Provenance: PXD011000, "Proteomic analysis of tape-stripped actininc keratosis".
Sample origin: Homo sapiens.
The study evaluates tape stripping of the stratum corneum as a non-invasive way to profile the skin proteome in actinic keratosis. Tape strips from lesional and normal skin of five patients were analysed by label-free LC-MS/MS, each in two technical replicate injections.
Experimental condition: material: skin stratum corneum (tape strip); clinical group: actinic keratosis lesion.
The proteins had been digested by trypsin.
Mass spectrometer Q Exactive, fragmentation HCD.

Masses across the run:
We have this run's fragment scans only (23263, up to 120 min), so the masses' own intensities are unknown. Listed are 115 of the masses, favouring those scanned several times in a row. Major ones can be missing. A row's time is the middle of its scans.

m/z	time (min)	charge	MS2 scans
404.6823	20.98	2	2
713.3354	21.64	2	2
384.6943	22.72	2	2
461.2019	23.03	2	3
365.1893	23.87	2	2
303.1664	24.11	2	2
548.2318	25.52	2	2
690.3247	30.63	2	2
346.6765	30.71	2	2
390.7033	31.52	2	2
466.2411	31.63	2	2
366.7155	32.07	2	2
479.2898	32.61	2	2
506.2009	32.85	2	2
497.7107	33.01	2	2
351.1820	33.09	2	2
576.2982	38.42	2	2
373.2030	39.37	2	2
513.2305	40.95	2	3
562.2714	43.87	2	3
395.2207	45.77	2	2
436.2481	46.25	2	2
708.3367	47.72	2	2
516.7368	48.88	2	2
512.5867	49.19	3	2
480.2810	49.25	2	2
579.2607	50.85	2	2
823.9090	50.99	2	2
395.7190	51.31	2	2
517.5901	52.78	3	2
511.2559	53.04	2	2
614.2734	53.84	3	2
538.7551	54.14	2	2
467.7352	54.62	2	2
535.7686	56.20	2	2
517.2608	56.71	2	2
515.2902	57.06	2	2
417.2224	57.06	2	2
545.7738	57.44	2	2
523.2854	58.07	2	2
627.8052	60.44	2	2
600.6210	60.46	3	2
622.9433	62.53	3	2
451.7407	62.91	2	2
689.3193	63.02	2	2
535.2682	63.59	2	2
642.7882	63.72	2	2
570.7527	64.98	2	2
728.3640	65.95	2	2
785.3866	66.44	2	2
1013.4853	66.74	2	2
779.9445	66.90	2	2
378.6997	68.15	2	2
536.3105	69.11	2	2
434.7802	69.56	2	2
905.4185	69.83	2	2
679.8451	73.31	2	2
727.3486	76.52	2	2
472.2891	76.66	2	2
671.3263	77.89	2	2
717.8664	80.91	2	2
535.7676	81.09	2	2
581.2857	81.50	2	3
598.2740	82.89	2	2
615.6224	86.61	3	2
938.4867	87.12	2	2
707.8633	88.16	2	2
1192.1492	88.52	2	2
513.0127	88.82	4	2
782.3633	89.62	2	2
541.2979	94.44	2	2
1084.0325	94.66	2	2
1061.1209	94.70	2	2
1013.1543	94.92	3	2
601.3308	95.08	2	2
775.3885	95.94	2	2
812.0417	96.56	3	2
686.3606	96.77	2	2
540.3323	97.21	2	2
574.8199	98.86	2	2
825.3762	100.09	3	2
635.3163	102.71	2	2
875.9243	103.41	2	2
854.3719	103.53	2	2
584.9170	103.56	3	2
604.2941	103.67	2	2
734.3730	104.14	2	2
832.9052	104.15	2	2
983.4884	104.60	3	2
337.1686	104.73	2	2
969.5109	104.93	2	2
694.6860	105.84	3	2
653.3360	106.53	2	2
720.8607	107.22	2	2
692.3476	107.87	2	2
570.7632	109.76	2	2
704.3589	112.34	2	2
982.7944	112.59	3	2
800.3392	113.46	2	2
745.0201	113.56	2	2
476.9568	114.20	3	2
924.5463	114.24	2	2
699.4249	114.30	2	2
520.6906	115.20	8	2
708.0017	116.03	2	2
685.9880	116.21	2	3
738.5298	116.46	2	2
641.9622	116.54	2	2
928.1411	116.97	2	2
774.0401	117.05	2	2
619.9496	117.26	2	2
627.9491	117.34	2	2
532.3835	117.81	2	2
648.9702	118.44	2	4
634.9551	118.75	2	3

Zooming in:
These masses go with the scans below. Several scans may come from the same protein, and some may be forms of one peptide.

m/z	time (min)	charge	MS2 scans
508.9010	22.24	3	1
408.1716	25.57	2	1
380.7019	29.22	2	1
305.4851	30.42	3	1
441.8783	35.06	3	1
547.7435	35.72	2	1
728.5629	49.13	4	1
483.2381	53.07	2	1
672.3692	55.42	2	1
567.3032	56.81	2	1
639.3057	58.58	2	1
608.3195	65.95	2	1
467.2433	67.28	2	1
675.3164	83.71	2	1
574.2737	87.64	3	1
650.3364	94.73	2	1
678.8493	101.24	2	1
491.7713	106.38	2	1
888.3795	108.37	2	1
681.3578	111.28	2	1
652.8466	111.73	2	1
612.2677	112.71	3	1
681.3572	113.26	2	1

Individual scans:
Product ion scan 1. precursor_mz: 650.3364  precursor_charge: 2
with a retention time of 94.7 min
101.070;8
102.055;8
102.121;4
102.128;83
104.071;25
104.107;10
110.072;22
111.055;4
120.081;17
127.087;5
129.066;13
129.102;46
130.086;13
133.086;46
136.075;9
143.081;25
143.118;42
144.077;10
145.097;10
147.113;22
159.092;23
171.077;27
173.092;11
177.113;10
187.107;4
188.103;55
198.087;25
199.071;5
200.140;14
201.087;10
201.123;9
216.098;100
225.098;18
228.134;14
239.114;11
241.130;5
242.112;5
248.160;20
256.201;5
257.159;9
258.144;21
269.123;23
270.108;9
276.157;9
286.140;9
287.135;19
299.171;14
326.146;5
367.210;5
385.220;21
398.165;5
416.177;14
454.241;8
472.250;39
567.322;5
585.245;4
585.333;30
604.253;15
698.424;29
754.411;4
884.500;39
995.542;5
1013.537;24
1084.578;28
Shortlist:
  NTAEWLLSHTK	secure, 99%
Annotated peaks: b2+ = 216.098, a2+ = 188.103, y1-H2O+ = 129.102, y4+ = 472.250, y7+ = 884.500, y5+ = 585.333, y6+ = 698.424, y9+ = 1084.578, b2-H2O+ = 198.087, y8+ = 1013.537, W immonium = 159.092, b3-H2O+ = 269.123, H immonium = 110.072, y1+ = 147.113, y3+ = 385.220, y2+ = 248.160, b3+ = 287.135, int(SH) = 225.098, b4+ = 416.177, y1-NH3+ = 130.086, int(TA) = 173.092, int(HT) = 239.114, int(AE) = 201.087, int(TA-CO) = 145.097, int(LS) = 201.123, b3-NH3+ = 270.108, E immonium = 102.055, y4-H2O+ = 454.241, b2-NH3+ = 199.071, b4-H2O+ = 398.165, y5-H2O+ = 567.322, y3-H2O+ = 367.210, int(SHT) = 326.146

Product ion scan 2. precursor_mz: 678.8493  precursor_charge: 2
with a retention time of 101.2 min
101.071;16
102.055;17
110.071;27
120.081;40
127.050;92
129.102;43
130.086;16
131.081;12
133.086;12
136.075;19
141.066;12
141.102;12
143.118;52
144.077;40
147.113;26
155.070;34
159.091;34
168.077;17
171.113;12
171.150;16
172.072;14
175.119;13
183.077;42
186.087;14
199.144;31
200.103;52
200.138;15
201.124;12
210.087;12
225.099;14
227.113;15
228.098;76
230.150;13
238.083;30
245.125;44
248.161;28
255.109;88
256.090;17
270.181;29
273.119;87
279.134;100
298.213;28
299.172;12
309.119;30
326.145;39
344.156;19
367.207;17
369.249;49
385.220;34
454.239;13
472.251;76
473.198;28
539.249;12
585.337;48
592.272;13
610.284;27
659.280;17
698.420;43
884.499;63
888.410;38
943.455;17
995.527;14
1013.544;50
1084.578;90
Compared with scan 1, the neutral mass is about 57.03 Da heavier. Shared peaks include scan 1's y2+, y3+, y4+, y5+, y6+, y7+, y8+ and y9+. Shifted by that mass: scan 1's b2+ to 273.119, b3+ to 344.156, b4+ to 473.198.
Shortlist:
  [+57.0215]-NTAEWLLSHTK	probable, 90%
Annotated peaks: y9+ = 1084.578, b2-H2O+ = 255.109, b2+ = 273.119, y4+ = 472.251, y7+ = 884.499, y8+ = 1013.544, y5+ = 585.337, a2+ = 245.125, y1-H2O+ = 129.102, y6+ = 698.420, a1+ = 144.077, b3-H2O+ = 326.145, W immonium = 159.091, y3+ = 385.220, y2+ = 248.161, b4+ = 473.198, H immonium = 110.071, y1+ = 147.113, b3+ = 344.156, b5+ = 659.280, y3-H2O+ = 367.207, E immonium = 102.055, b2-NH3+ = 256.090, y1-NH3+ = 130.086, int(SH) = 225.099, y8-H2O+ = 995.527, b1+ = 172.072, y2-H2O+ = 230.150, y4-H2O+ = 454.239, int(LS) = 201.124

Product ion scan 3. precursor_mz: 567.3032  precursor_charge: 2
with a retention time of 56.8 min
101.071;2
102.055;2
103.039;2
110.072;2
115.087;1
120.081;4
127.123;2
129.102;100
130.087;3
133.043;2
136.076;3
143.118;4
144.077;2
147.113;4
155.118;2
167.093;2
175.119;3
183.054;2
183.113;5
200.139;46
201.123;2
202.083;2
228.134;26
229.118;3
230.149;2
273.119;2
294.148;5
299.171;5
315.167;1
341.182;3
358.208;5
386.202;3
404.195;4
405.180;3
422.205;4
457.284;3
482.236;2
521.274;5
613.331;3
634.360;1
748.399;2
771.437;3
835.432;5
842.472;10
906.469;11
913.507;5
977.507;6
Shortlist:
  [+57.0215]-VAASNIVQM[+15.9949]K	probable, 90%
Annotated peaks: a1+ = 129.102, a2+ = 200.139, b2+ = 228.134, y8+ = 906.469, y8-CH4SO+ = 842.472, y9+ = 977.507, y2+ = 294.148, a4+ = 358.208, y9-CH4SO+ = 913.507, y7+ = 835.432, y4+ = 521.274, b3+ = 299.171, y1+ = 147.113, y3-H2O+ = 404.195, y3+ = 422.205, y7-CH4SO+ = 771.437, b4+ = 386.202, b6+ = 613.331, y3-NH3+ = 405.180, y1-NH3+ = 130.087, Q immonium = 101.071, int(ASN) = 273.119, b5-H2O+ = 482.236, int(SN) = 202.083, y2-CH4SO+ = 230.149, y6+ = 748.399, y5+ = 634.360, int(SNI) = 315.167

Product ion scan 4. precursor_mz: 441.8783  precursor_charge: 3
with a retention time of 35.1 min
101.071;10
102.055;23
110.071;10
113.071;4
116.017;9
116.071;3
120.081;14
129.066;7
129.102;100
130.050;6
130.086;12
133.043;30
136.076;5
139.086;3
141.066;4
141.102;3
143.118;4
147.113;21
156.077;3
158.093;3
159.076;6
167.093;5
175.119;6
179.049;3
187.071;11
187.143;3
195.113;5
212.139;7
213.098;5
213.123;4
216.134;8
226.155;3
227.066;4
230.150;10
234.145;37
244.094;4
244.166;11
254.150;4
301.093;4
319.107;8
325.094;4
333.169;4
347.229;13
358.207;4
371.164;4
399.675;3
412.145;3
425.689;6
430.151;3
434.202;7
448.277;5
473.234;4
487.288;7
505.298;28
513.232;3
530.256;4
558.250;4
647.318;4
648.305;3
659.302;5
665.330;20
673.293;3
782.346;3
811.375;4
Shortlist:
  TKQDGEC[+57.0215]GTLSK	secure, 99%
Annotated peaks: y1-H2O+ = 129.102, y2+ = 234.145, C(cam) immonium = 133.043, y5+ = 505.298, E immonium = 102.055, y1+ = 147.113, y6+ = 665.330, y3+ = 347.229, y1-NH3+ = 130.086, b2+ = 230.150, Q immonium = 101.071, int(C[+57.0215]GT) = 319.107, y2-H2O+ = 216.134, y5-H2O+ = 487.288, b2-H2O+ = 212.139, b6+ = 659.302, y4+ = 448.277, b5+ = 530.256, y6++ = 333.169, b3+ = 358.207, y6-H2O+ = 647.318, b4+ = 473.234, b2-NH3+ = 213.123, y6-NH3+ = 648.305, b5-NH3+ = 513.232

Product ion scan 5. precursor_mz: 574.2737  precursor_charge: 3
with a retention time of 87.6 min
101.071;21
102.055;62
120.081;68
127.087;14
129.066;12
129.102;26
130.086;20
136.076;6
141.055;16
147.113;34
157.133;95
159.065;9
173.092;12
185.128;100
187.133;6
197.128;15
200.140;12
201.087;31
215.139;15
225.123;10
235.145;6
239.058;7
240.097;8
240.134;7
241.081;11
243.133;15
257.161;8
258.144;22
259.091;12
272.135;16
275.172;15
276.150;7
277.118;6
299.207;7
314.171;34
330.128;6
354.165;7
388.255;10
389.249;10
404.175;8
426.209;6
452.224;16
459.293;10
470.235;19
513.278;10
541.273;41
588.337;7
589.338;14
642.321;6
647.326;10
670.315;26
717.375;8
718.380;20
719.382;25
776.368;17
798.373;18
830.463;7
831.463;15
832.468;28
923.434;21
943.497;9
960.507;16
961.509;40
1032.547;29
Shortlist:
  RDPTAEQFQ[+0.9840]EELEK	secure, 99%
Annotated peaks: F immonium = 120.081, E immonium = 102.055, b5+ = 541.273, y1+ = 147.113, b6+ = 670.315, y1-H2O+ = 129.102, y2-H2O+ = 258.144, Q immonium = 101.071, y7+ = 923.434, y1-NH3+ = 130.086, b4+ = 470.235, b7+ = 798.373, y6+ = 776.368, b4-H2O+ = 452.224, b2+ = 272.135, y5+ = 647.326, a5+ = 513.278, a6+ = 642.321

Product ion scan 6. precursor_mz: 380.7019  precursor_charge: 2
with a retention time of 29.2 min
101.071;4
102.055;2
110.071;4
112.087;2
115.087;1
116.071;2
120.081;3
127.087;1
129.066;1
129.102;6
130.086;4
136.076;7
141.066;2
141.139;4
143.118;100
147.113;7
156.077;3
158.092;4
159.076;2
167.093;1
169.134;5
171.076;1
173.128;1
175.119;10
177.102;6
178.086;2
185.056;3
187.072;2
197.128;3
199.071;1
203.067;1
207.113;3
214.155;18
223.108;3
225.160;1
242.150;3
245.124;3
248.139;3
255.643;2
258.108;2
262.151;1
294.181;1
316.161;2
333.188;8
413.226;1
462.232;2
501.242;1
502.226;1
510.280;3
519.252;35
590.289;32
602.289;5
Shortlist:
  [+57.0215]-IAGEASR	probable, 85%
Annotated peaks: a1+ = 143.118, y5+ = 519.252, y6+ = 590.289, a2+ = 214.155, y1+ = 175.119, y3+ = 333.188, y1-NH3+ = 158.092, int(AG-CO) = 101.071, b2+ = 242.150, y2-NH3+ = 245.124, y4-NH3++ = 223.108, int(AGE) = 258.108, int(GE) = 187.072, y3-NH3+ = 316.161, int(AS) = 159.076, E immonium = 102.055, y4+ = 462.232, int(AS-H2O) = 141.066, R-NH3 immonium = 112.087, y2+ = 262.151, y5-H2O+ = 501.242, y5-NH3+ = 502.226, int(AG) = 129.066

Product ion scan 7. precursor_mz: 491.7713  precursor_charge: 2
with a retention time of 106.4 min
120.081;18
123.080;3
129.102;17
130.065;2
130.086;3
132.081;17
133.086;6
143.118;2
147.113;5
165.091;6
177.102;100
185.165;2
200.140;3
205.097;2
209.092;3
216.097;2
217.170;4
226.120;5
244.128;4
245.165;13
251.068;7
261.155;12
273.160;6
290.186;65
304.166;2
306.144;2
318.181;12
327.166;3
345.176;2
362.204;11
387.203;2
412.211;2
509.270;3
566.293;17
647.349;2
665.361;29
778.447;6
Shortlist:
  [+57.0215]-FLVGFTNK	probable, 90%
Annotated peaks: a1+ = 177.102, a2+ = 290.186, y6+ = 665.361, F immonium = 120.081, y1-H2O+ = 129.102, y5+ = 566.293, b2+ = 318.181, y2+ = 261.155, y3+ = 362.204, y7+ = 778.447, y1+ = 147.113, y2-NH3+ = 244.128, y4+ = 509.270, y1-NH3+ = 130.086, y3-NH3+ = 345.176, int(VGF) = 304.166, int(GFT) = 306.144, b1+ = 205.097, int(TN) = 216.097, y6-H2O+ = 647.349

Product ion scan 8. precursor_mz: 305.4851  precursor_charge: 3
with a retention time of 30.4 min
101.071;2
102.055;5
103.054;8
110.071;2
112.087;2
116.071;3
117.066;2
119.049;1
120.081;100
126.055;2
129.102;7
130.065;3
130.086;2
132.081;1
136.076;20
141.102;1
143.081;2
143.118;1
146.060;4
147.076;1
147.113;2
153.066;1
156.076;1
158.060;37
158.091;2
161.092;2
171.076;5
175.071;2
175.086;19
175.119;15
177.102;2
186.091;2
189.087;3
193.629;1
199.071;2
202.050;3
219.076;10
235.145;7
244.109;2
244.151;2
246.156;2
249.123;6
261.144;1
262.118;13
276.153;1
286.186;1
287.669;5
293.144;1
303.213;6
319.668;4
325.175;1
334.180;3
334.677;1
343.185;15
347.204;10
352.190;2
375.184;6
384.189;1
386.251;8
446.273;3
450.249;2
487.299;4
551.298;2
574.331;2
Shortlist:
  FESTM[+15.9949]KR	secure, 99%
Annotated peaks: F immonium = 120.081, y1+ = 175.119, y3-CH4SO+ = 386.251, y2+ = 303.213, y6-H2O++ = 375.184, a2+ = 249.123, y5-CH4SO++ = 287.669, E immonium = 102.055, y5++ = 319.668, y4-CH4SO+ = 487.299, y3+ = 450.249, y6-CH4SO++ = 352.190, y4-CH4SO++ = 244.151, y4+ = 551.298, y1-NH3+ = 158.091, y5-CH4SO+ = 574.331, R-NH3 immonium = 112.087, y4++ = 276.153, y2-NH3+ = 286.186, y6++ = 384.189

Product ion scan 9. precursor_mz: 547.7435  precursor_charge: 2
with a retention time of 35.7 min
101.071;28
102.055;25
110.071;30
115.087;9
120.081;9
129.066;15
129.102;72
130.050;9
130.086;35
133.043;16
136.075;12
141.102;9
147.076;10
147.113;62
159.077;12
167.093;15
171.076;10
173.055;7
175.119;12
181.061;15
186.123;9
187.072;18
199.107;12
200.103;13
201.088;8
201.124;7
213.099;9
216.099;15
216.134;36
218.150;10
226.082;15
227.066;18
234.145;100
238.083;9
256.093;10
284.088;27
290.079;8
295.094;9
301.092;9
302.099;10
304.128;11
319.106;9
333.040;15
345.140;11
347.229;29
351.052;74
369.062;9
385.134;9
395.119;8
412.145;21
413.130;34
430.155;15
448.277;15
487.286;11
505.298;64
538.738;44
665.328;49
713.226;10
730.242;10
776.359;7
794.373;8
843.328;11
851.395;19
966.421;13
Compared with scan 4, this peptide measures about 229.14 Da lighter. The peaks in common include that scan's y1+, y2+, y3+, y4+, y5+ and y6+. Shifted by that mass: that scan's b6+ to 430.155 (b4+ here).
Shortlist:
  QDGEC[+57.0215]GTLSK	secure, 99%
Annotated peaks: y2+ = 234.145, y1-H2O+ = 129.102, y5+ = 505.298, y1+ = 147.113, y6+ = 665.328, parent-H2O++ = 538.738, y2-H2O+ = 216.134, y1-NH3+ = 130.086, b4-NH3+ = 413.130, y3+ = 347.229, a1+ = 101.071, b3-NH3+ = 284.088, E immonium = 102.055, b4-H2O+ = 412.145, y8+ = 851.395, int(GE) = 187.072, b2-NH3+ = 227.066, C(cam) immonium = 133.043, a2+ = 216.099, b2-H2O+ = 226.082, y4+ = 448.277, b4+ = 430.155, y9+ = 966.421, int(GT) = 159.077, b8-H2O+ = 843.328, y5-H2O+ = 487.286, b7-H2O+ = 730.242, int(DGE) = 302.099, int(C[+57.0215]GT) = 319.106, y7+ = 794.373, int(EC[+57.0215]) = 290.079, y7-H2O+ = 776.359, int(LS) = 201.124, int(DG) = 173.055

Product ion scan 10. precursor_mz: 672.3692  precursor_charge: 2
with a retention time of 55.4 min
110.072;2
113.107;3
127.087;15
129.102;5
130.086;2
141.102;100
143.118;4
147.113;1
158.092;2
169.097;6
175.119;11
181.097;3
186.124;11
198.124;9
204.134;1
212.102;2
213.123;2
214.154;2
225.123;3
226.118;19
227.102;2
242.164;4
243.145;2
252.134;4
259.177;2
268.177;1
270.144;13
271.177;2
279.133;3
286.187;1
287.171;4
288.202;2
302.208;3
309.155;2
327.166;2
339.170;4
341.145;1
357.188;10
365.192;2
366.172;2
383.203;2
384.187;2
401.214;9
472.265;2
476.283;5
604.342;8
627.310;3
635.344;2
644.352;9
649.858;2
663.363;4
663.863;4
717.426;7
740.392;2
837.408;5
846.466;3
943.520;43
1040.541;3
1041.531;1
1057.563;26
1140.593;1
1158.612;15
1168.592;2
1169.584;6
Shortlist:
  [+57.0215]-KTNPEIQSTLR	probable, 85%
Annotated peaks: y8+ = 943.520, y9+ = 1057.563, y10+ = 1158.612, b2-NH3+ = 270.144, y1+ = 175.119, b1+ = 186.124, b3+ = 401.214, y5+ = 604.342, y6+ = 717.426, y4+ = 476.283, b2+ = 287.171, parent-H2O++ iso1 = 663.863, parent-H2O++ = 663.363, y7+ = 846.466, b5+ = 627.310, y9-NH3+ = 1040.541, int(PE) = 227.102, b3-H2O+ = 383.203, b3-NH3+ = 384.187, y8++ = 472.265, int(NP) = 212.102, y2+ = 288.202, a2+ = 259.177, y1-NH3+ = 158.092, b6+ = 740.392, y2-NH3+ = 271.177, y10-H2O+ = 1140.593, int(NPE) = 341.145

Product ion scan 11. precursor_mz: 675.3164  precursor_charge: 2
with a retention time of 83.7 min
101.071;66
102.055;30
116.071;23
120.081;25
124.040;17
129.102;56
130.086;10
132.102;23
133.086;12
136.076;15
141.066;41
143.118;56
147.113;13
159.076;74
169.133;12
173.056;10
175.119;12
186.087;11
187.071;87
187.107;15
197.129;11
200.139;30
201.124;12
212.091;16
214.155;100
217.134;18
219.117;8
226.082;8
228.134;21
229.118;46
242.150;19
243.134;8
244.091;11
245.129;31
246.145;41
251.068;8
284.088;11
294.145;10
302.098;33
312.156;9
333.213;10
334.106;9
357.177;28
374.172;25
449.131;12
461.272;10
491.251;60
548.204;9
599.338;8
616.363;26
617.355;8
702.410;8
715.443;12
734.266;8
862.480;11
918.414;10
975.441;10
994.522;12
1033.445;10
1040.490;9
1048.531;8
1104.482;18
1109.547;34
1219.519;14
Shortlist:
  GEDGEM[+15.9949]VKLENL	secure, 99%
Annotated peaks: b2+ = 187.071, a2+ = 159.076, y2-NH3+ = 229.118, y2+ = 246.145, b3+ = 302.098, E immonium = 102.055, y3-H2O+ = 357.177, y5+ = 616.363, y1+ = 132.102, y2-H2O+ = 228.134, b10+ = 1104.482, int(DGEM[+15.9949]) = 449.131, y6+ = 715.443, b3-H2O+ = 284.088, y7+ = 862.480, b9+ = 975.441, b10-CH4SO+ = 1040.490, int(GEM[+15.9949]) = 334.106, y9+ = 1048.531, b7+ = 734.266, y5-NH3+ = 599.338

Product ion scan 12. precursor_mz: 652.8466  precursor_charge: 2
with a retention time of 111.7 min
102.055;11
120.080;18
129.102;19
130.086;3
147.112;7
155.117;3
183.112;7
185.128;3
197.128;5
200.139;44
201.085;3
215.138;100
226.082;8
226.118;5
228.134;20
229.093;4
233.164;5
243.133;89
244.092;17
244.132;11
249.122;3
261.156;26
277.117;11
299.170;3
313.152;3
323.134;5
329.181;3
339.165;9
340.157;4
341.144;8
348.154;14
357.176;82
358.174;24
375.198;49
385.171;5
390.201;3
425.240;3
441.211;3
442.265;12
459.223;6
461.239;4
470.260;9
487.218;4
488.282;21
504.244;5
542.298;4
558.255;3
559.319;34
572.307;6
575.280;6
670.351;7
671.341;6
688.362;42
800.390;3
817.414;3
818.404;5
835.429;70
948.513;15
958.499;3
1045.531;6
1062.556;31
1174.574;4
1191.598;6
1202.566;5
Shortlist:
  LENLFEALNNK	secure, 99%
Annotated peaks: a2+ = 215.138, b2+ = 243.133, b3+ = 357.176, y7+ = 835.429, y3+ = 375.198, int(NL-CO) = 200.139, y6+ = 688.362, y5+ = 559.319, y9+ = 1062.556, y2+ = 261.156, y3-NH3+ = 358.174, y4+ = 488.282, int(NL) = 228.134, y1-H2O+ = 129.102, F immonium = 120.080, int(EN) = 244.092, y8+ = 948.513, int(FEA) = 348.154, a4+ = 442.265, E immonium = 102.055, int(FE) = 277.117, b3-H2O+ = 339.165, b4+ = 470.260, int(EN-H2O) = 226.082, y6-H2O+ = 670.351, y1+ = 147.112, y9-NH3+ = 1045.531, y6-NH3+ = 671.341, y10+ = 1191.598, y7-NH3+ = 818.404, int(ENLF) = 504.244, int(NN) = 229.093, int(LFEA) = 461.239, y5-NH3+ = 542.298, y10-NH3+ = 1174.574, a3+ = 329.181, y1-NH3+ = 130.086, int(LFE) = 390.201, int(ALN) = 299.170, int(AL) = 185.128, int(FE-CO) = 249.122, int(EA) = 201.085, b7+ = 817.414

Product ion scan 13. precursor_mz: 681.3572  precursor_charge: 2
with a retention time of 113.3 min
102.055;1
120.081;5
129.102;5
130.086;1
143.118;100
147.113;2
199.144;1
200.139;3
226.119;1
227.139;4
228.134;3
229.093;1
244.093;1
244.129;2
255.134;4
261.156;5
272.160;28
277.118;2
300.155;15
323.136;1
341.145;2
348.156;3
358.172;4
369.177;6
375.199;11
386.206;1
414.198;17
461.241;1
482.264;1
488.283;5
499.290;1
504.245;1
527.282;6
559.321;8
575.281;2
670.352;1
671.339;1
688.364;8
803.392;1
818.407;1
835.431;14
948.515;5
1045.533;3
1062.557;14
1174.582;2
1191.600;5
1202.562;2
Against scan 12, this peptide measures about 57.02 Da heavier. Recurring here: that scan's y3+, y4+, y5+, y6+, y7+, y8+, y9+ and y10+. Shifted by that mass: that scan's b2+ to 300.155, b3+ to 414.198, b4+ to 527.282.
Shortlist:
  [+57.0215]-LENLFEALNNK	probable, 85%
Annotated peaks: a1+ = 143.118, a2+ = 272.160, b3+ = 414.198, b2+ = 300.155, y9+ = 1062.557, y7+ = 835.431, y3+ = 375.199, y6+ = 688.364, y5+ = 559.321, b4+ = 527.282, y10+ = 1191.600, y2+ = 261.156, F immonium = 120.081, y4+ = 488.283, y8+ = 948.515, y1-H2O+ = 129.102, y3-NH3+ = 358.172, int(FEA) = 348.156, y9-NH3+ = 1045.533, int(NL-CO) = 200.139, int(NL) = 228.134, int(FE) = 277.118, y1+ = 147.113, y2-NH3+ = 244.129, y10-NH3+ = 1174.582, y7-NH3+ = 818.407, y6-NH3+ = 671.339, int(EN) = 244.093, int(ENLF) = 504.245, y6-H2O+ = 670.352, int(LFEA) = 461.241, a4+ = 499.290, y1-NH3+ = 130.086, int(NN) = 229.093, E immonium = 102.055, b6+ = 803.392, a3+ = 386.206

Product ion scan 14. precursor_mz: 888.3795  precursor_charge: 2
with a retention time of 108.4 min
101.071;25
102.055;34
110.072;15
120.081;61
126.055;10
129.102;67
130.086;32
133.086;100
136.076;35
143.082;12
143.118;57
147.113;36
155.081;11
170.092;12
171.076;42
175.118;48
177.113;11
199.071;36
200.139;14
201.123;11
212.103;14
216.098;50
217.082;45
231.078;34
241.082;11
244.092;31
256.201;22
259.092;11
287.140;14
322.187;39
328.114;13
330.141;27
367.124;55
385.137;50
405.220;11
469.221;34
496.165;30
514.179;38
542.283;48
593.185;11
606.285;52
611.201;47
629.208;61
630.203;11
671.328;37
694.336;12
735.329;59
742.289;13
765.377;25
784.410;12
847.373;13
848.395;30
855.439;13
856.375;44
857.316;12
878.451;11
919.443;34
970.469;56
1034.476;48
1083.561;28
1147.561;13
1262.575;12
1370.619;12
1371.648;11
Shortlist:
  EGS[-18.0106]EEDLDALEHM[+15.9949]FR	outside chance, 35%
  E[-18.0106]GSEEDLDALEHM[+15.9949]FR	outside chance, 25%
  EGSE[-18.0106]EDLDALEHM[+15.9949]FR	outside chance, 25%
  EGSEE[-18.0106]DLDALEHM[+15.9949]FR	outside chance, 5%
These differ only in where the modification sits.
Annotated peaks for the first candidate: b6+ = 629.208, F immonium = 120.081, y5+ = 735.329, y8-CH4SO+ = 970.469, b4-H2O+ = 367.124, y4+ = 606.285, b4+ = 385.137, y8+ = 1034.476, y1+ = 175.118, y4-CH4SO+ = 542.283, b6-H2O+ = 611.201, int(S[-18.0106]E-CO) = 171.076, y2+ = 322.187, b5+ = 514.179, y5-CH4SO+ = 671.328, int(S[-18.0106]E) = 199.071, y3+ = 469.221, y7+ = 919.443, a1+ = 102.055, b5-H2O+ = 496.165, y6+ = 848.395, y9-CH4SO+ = 1083.561, H immonium = 110.072, int(S[-18.0106]EE) = 328.114, b7+ = 742.289, y9+ = 1147.561, y6-CH4SO+ = 784.410, b8+ = 857.316, y10+ = 1262.575, int(EE) = 259.092, int(EE-H2O) = 241.082

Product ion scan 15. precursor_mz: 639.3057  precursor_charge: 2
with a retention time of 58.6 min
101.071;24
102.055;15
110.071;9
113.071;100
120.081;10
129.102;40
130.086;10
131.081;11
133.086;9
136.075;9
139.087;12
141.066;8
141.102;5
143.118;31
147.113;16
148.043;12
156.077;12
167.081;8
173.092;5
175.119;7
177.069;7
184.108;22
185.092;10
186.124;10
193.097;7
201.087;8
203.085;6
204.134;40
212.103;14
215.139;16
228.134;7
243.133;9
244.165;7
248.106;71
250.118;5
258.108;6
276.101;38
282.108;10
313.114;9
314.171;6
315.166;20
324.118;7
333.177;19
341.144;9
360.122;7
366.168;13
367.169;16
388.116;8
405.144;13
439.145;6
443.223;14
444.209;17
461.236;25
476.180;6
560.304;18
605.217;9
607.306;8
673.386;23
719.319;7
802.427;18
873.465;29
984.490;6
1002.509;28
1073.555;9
Shortlist:
  [+57.0215]-M[+15.9949]AEAELVQEGK	probable, 85%
Annotated peaks: a2+ = 248.106, y2+ = 204.134, y1-H2O+ = 129.102, b2+ = 276.101, y8+ = 873.465, y9+ = 1002.509, y4+ = 461.236, Q immonium = 101.071, y6+ = 673.386, y3-H2O+ = 315.166, y3+ = 333.177, y5+ = 560.304, y7+ = 802.427, y4-NH3+ = 444.209, y1+ = 147.113, int(EL-CO) = 215.139, E immonium = 102.055, b2-CH4SO+ = 212.103, y4-H2O+ = 443.223, b3+ = 405.144, y1-NH3+ = 130.086, y2-H2O+ = 186.124, y10+ = 1073.555, b3-CH4SO+ = 341.144, b5+ = 605.217, int(EL) = 243.133, int(AE) = 201.087, parent-CH4SO++ = 607.306, int(VQ) = 228.134, a1+ = 177.069, int(AEL) = 314.171, b4+ = 476.180, int(QE) = 258.108, y9-H2O+ = 984.490, int(AE-CO) = 173.092

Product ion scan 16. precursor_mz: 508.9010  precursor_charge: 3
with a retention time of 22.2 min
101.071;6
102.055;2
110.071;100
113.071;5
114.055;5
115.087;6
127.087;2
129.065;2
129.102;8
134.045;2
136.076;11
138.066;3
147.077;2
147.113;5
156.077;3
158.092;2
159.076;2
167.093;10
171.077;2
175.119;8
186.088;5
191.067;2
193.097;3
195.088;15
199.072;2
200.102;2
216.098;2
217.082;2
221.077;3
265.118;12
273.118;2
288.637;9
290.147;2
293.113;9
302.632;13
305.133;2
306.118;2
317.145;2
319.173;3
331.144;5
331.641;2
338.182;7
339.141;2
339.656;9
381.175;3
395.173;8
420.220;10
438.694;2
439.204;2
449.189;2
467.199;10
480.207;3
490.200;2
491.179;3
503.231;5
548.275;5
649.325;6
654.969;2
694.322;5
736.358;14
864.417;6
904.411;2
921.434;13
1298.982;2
Shortlist:
  HGQSGHGQSTQTGSR	secure, 99%
Annotated peaks: H immonium = 110.071, b2+ = 195.088, y7+ = 736.358, y9+ = 921.434, b6++ = 302.632, a2+ = 167.093, b5+ = 467.199, y4+ = 420.220, b8++ = 395.173, y1+ = 175.119, Q immonium = 101.071, y8+ = 864.417, y6+ = 649.325, y14++ = 694.322, parent-NH3+++ = 503.231, y5+ = 548.275, int(GQ) = 186.088, b7++ = 331.144, y3+ = 319.173, b10-H2O++ = 480.207, b3-NH3+ = 306.118, y9-NH3+ = 904.411, a5+ = 439.204, y1-NH3+ = 158.092, b5-H2O+ = 449.189, int(SGHG) = 339.141, b9++ = 438.694, int(TG) = 159.076, int(QST) = 317.145, int(QS) = 216.098, b3-H2O+ = 305.133, int(GQS) = 273.118

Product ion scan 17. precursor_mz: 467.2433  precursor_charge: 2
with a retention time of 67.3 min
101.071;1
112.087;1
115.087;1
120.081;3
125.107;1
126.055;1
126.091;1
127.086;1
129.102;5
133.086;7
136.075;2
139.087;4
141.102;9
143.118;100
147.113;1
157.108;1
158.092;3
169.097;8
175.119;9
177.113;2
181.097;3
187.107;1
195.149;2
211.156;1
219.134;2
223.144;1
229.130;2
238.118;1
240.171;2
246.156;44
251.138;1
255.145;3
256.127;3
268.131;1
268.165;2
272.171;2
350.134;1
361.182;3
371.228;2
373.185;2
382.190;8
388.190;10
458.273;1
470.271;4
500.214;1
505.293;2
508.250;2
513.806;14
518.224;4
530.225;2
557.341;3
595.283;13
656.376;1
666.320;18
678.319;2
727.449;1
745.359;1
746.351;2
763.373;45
Shortlist:
  [+57.0215]-LPASFDAR	probable, 90%
Annotated peaks: a1+ = 143.118, y7+ = 763.373, y2+ = 246.156, y6+ = 666.320, y5+ = 595.283, int(PA-CO) = 141.102, y1+ = 175.119, y7++ = 382.190, int(PA) = 169.097, int(PASFD) = 518.224, F immonium = 120.081, y1-NH3+ = 158.092, int(PAS) = 256.127, y3+ = 361.182, y4+ = 508.250, y2-NH3+ = 229.130, b2+ = 268.165, a2+ = 240.171, y7-NH3+ = 746.351, y7-H2O++ = 373.185, R-NH3 immonium = 112.087, y1-H2O+ = 157.108, int(SFD) = 350.134, y7-H2O+ = 745.359, int(PAS-H2O) = 238.118

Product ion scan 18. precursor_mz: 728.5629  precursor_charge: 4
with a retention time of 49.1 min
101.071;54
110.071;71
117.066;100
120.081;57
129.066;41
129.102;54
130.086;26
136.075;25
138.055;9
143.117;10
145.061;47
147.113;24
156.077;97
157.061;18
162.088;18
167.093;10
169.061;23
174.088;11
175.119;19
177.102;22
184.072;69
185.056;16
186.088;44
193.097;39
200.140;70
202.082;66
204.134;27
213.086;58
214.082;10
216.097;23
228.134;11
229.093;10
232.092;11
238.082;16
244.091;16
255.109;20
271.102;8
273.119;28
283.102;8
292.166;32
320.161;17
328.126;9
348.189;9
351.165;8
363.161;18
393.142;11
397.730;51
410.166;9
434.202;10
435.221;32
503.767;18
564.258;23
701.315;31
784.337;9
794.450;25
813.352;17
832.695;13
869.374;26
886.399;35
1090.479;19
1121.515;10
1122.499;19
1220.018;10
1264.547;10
Shortlist:
  [+57.0215]-SGSGQSSGFGQHGSGSGQSSGFGQHESGSGK	outside chance, 35%
Annotated peaks: a1+ = 117.066, H immonium = 110.071, b2-H2O+ = 184.072, b2+ = 202.082, F immonium = 120.081, Q immonium = 101.071, y1-H2O+ = 129.102, b1+ = 145.061, int(GQ) = 186.088, y9+ = 886.399, y5+ = 435.221, y7+ = 701.315, int(SGQ) = 273.119, y2+ = 204.134, y1-NH3+ = 130.086, y19++ = 869.374, y1+ = 147.113, int(QS) = 216.097, y6+ = 564.258, int(SGQ-H2O) = 255.109, y11+ = 1090.479, y26+++ = 813.352, a2+ = 174.088, int(SSG) = 232.092, y13+ = 1264.547, int(SSG-H2O) = 214.082, b4-H2O+ = 328.126, y25+++ = 784.337, y4+ = 348.189, y7++ = 351.165, b3-H2O+ = 271.102

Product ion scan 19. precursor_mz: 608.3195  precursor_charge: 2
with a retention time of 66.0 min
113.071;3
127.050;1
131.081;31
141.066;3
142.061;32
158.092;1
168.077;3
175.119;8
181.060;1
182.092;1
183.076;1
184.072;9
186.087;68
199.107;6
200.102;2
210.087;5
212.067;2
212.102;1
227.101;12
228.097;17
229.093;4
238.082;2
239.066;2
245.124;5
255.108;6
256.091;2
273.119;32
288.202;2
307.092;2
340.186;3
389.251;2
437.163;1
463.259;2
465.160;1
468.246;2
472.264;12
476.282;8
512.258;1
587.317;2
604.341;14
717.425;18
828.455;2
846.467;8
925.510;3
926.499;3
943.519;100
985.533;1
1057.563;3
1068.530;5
Compared with scan 10, the neutral mass is about 128.10 Da lighter. Recurring here: that scan's y2+, y4+, y5+, y6+, y7+, y8+, y8++ and y9+. Moved by the same mass: scan 10's b3+ to 273.119 (b2+ here).
Shortlist:
  [+57.0215]-TNPEIQSTLR	favoured, 75%
Annotated peaks: y8+ = 943.519, b2+ = 273.119, a1+ = 131.081, y6+ = 717.425, y5+ = 604.341, int(PE) = 227.101, y8++ = 472.264, y4+ = 476.282, y7+ = 846.467, y1+ = 175.119, b2-H2O+ = 255.108, int(PE-CO) = 199.107, a2+ = 245.124, int(PEI) = 340.186, y9+ = 1057.563, y8-NH3+ = 926.499, y8-H2O+ = 925.510, y8-H2O++ = 463.259, int(PEIQ) = 468.246, y3+ = 389.251, y5-NH3+ = 587.317, y7-H2O+ = 828.455, y2+ = 288.202, b2-NH3+ = 256.091, int(NP) = 212.102, y1-NH3+ = 158.092

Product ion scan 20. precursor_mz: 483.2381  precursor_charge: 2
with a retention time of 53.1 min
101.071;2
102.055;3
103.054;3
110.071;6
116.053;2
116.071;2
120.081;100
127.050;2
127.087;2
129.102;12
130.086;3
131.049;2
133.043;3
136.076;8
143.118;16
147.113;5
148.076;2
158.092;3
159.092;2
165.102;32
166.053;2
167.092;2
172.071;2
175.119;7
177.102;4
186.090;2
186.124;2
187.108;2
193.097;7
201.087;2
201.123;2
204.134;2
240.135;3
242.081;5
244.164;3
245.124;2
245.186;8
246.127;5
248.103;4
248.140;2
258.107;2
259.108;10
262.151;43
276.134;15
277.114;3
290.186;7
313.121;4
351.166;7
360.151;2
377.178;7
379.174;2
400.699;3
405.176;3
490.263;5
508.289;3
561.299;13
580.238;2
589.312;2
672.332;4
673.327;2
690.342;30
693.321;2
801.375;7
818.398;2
Shortlist:
  FQQ[+0.9840]AIDSR	secure, 99%
Annotated peaks: F immonium = 120.081, y2+ = 262.151, y6+ = 690.342, b2+ = 276.134, y5+ = 561.299, b2-NH3+ = 259.108, y3+ = 377.178, y1+ = 175.119, y7-NH3+ = 801.375, y4+ = 490.263, y6-H2O+ = 672.332, y1-NH3+ = 158.092, y7-H2O++ = 400.699, b3+ = 405.176, y7+ = 818.398, y2-NH3+ = 245.124, Q immonium = 101.071, y3-NH3+ = 360.151, int(QQ[+0.9840]) = 258.107, a2+ = 248.140, int(Q[+0.9840]A) = 201.087

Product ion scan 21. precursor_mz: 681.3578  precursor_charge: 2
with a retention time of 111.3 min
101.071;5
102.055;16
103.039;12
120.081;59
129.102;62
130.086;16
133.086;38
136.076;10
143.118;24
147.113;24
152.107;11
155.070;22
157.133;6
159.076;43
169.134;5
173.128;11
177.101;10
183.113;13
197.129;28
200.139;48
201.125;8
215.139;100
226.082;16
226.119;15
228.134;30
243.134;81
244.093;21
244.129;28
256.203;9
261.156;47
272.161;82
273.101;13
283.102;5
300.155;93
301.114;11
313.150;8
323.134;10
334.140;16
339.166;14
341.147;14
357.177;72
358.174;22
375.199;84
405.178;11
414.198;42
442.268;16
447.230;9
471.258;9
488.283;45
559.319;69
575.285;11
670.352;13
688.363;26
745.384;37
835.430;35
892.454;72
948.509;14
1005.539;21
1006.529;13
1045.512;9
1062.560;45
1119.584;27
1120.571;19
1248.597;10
Same precursor as scan 13, but 2 min earlier. The peaks in common include scan 13's y2+, y3+, y4+, y5+, y6+, y7+, y8+ and y9+.
Shortlist:
  [+57.0215]-LENLFEALNNK	uncertain, 60%
  LENLFE[+57.0215]ALNNK	outside chance, 5%
  LE[+57.0215]NLFEALNNK	outside chance, 5%
These differ only in where the modification sits.
Annotated peaks for the first candidate: b2+ = 300.155, y3+ = 375.199, a2+ = 272.161, int(ENL) = 357.177, y5+ = 559.319, y1-H2O+ = 129.102, F immonium = 120.081, int(NL-CO) = 200.139, y2+ = 261.156, y9+ = 1062.560, y4+ = 488.283, b3+ = 414.198, y7+ = 835.430, int(NL) = 228.134, y2-NH3+ = 244.129, y6+ = 688.363, a1+ = 143.118, y1+ = 147.113, y3-NH3+ = 358.174, int(EN) = 244.093, int(EN-H2O) = 226.082, y1-NH3+ = 130.086, E immonium = 102.055, y8+ = 948.509, int(ENL-H2O) = 339.166, y6-H2O+ = 670.352, y4-NH3+ = 471.258

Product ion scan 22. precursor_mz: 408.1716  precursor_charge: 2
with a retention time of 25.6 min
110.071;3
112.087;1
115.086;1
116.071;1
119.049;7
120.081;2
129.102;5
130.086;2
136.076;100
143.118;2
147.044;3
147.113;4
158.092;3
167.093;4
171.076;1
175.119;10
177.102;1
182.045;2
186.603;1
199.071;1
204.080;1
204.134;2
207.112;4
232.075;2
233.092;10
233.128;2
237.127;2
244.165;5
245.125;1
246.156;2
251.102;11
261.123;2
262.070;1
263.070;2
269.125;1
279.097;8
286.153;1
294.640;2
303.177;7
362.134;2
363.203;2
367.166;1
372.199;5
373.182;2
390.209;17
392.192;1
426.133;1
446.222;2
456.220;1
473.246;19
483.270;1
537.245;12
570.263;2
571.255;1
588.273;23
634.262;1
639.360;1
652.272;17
Shortlist:
  YDM[+15.9949]SGAR	secure, 99%
Annotated peaks: Y immonium = 136.076, y6-CH4SO+ = 588.273, y5-CH4SO+ = 473.246, y4+ = 390.209, y6+ = 652.272, y5+ = 537.245, a2+ = 251.102, y1+ = 175.119, b2+ = 279.097, y3+ = 303.177, y4-H2O+ = 372.199, y1-NH3+ = 158.092, int(DM[+15.9949]) = 263.070, b3-CH4SO+ = 362.134, y2+ = 246.156, y4-NH3+ = 373.182, y5-CH4SO++ = 237.127, y6-H2O+ = 634.262, b3+ = 426.133, y4-H2O++ = 186.603, y5++ = 269.125, R-NH3 immonium = 112.087, y3-NH3+ = 286.153

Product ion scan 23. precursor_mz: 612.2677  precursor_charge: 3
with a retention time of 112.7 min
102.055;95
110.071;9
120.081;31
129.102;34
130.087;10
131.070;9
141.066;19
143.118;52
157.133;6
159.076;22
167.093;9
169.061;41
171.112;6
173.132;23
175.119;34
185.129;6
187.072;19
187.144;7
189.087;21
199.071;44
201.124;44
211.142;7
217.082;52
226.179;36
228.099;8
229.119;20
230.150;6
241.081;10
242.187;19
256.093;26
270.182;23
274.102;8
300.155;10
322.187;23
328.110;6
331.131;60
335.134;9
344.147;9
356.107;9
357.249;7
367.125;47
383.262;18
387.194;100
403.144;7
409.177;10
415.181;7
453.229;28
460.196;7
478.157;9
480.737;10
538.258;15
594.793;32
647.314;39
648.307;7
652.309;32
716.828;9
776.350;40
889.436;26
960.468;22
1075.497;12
Shortlist:
  EGSEEDLDALEH[+57.0215]MFR	probable, 90%
Annotated peaks: a1+ = 102.055, int(SE) = 217.082, int(SE-H2O) = 199.071, int(DL-CO) = 201.124, b2-H2O+ = 169.061, y5+ = 776.350, y4+ = 647.314, y1+ = 175.119, y10++ = 652.309, y9++ = 594.793, F immonium = 120.081, y3+ = 453.229, y6+ = 889.436, b3-H2O+ = 256.093, y2+ = 322.187, a2+ = 159.076, y7+ = 960.468, int(SE-CO) = 189.087, int(DL) = 229.119, b2+ = 187.072, y8++ = 538.258, y8+ = 1075.497, y7++ = 480.737, int(LDA) = 300.155, H immonium = 110.071, int(DLD) = 344.147, y11++ = 716.828, b3+ = 274.102, int(DLDA) = 415.181, b4+ = 403.144, int(AL) = 185.129, int(AL-CO) = 157.133

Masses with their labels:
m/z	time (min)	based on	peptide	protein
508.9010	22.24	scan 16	HGQSGHGQSTQTGSR	FLG2
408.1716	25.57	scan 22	YDM[+15.9949]SGAR	CASP14
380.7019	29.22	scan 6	[+57.0215]-IAGEASR	H2BC5 (or a close relative)
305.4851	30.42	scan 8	FESTM[+15.9949]KR	CASP14
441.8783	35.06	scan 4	TKQDGEC[+57.0215]GTLSK	FLG2
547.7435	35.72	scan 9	QDGEC[+57.0215]GTLSK	FLG2
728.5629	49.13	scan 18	[+57.0215]-SGSGQSSGFGQHGSGSGQSSGFGQHESGSGK (only a guess)	FLG2, if the peptide is right
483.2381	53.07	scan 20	FQQ[+0.9840]AIDSR	CASP14
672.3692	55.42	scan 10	[+57.0215]-KTNPEIQSTLR	CASP14
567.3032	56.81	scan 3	[+57.0215]-VAASNIVQM[+15.9949]K	PSMB2
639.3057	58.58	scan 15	[+57.0215]-M[+15.9949]AEAELVQEGK	CASP14
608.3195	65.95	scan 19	[+57.0215]-TNPEIQSTLR (uncertain)	CASP14, if the peptide is right
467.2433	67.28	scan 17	[+57.0215]-LPASFDAR	CTSB
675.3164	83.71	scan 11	GEDGEM[+15.9949]VKLENL	CASP14
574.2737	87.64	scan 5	RDPTAEQFQ[+0.9840]EELEK	CASP14
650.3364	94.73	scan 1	NTAEWLLSHTK	PNP
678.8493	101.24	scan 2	[+57.0215]-NTAEWLLSHTK	PNP
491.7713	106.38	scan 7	[+57.0215]-FLVGFTNK	SSR1
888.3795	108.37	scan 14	EGS[-18.0106]EEDLDALEHM[+15.9949]FR (site uncertain)	CASP14
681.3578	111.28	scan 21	[+57.0215]-LENLFEALNNK (uncertain)	CASP14, if the peptide is right
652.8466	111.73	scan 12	LENLFEALNNK	CASP14
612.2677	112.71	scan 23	EGSEEDLDALEH[+57.0215]MFR	CASP14
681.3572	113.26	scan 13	[+57.0215]-LENLFEALNNK	CASP14

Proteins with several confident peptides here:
- Scans 4, 9 and 16: 3 peptides of Filaggrin-2 (FLG2, Q5D862). These scans cover residues 19-30 and 2157-2171 of its 2391 residues. Scan 18 may belong here too.
- Scans 5, 8, 10, 11, 12, 13, 14, 15, 20, 22 and 23: 9 peptides of Caspase-14 (CASP14, P31944). These scans cover residues 12-18, 30-44, 48-75, 97-115, 213-223 and 226-236 of its 242 residues. Scans 19 and 21 may belong here too.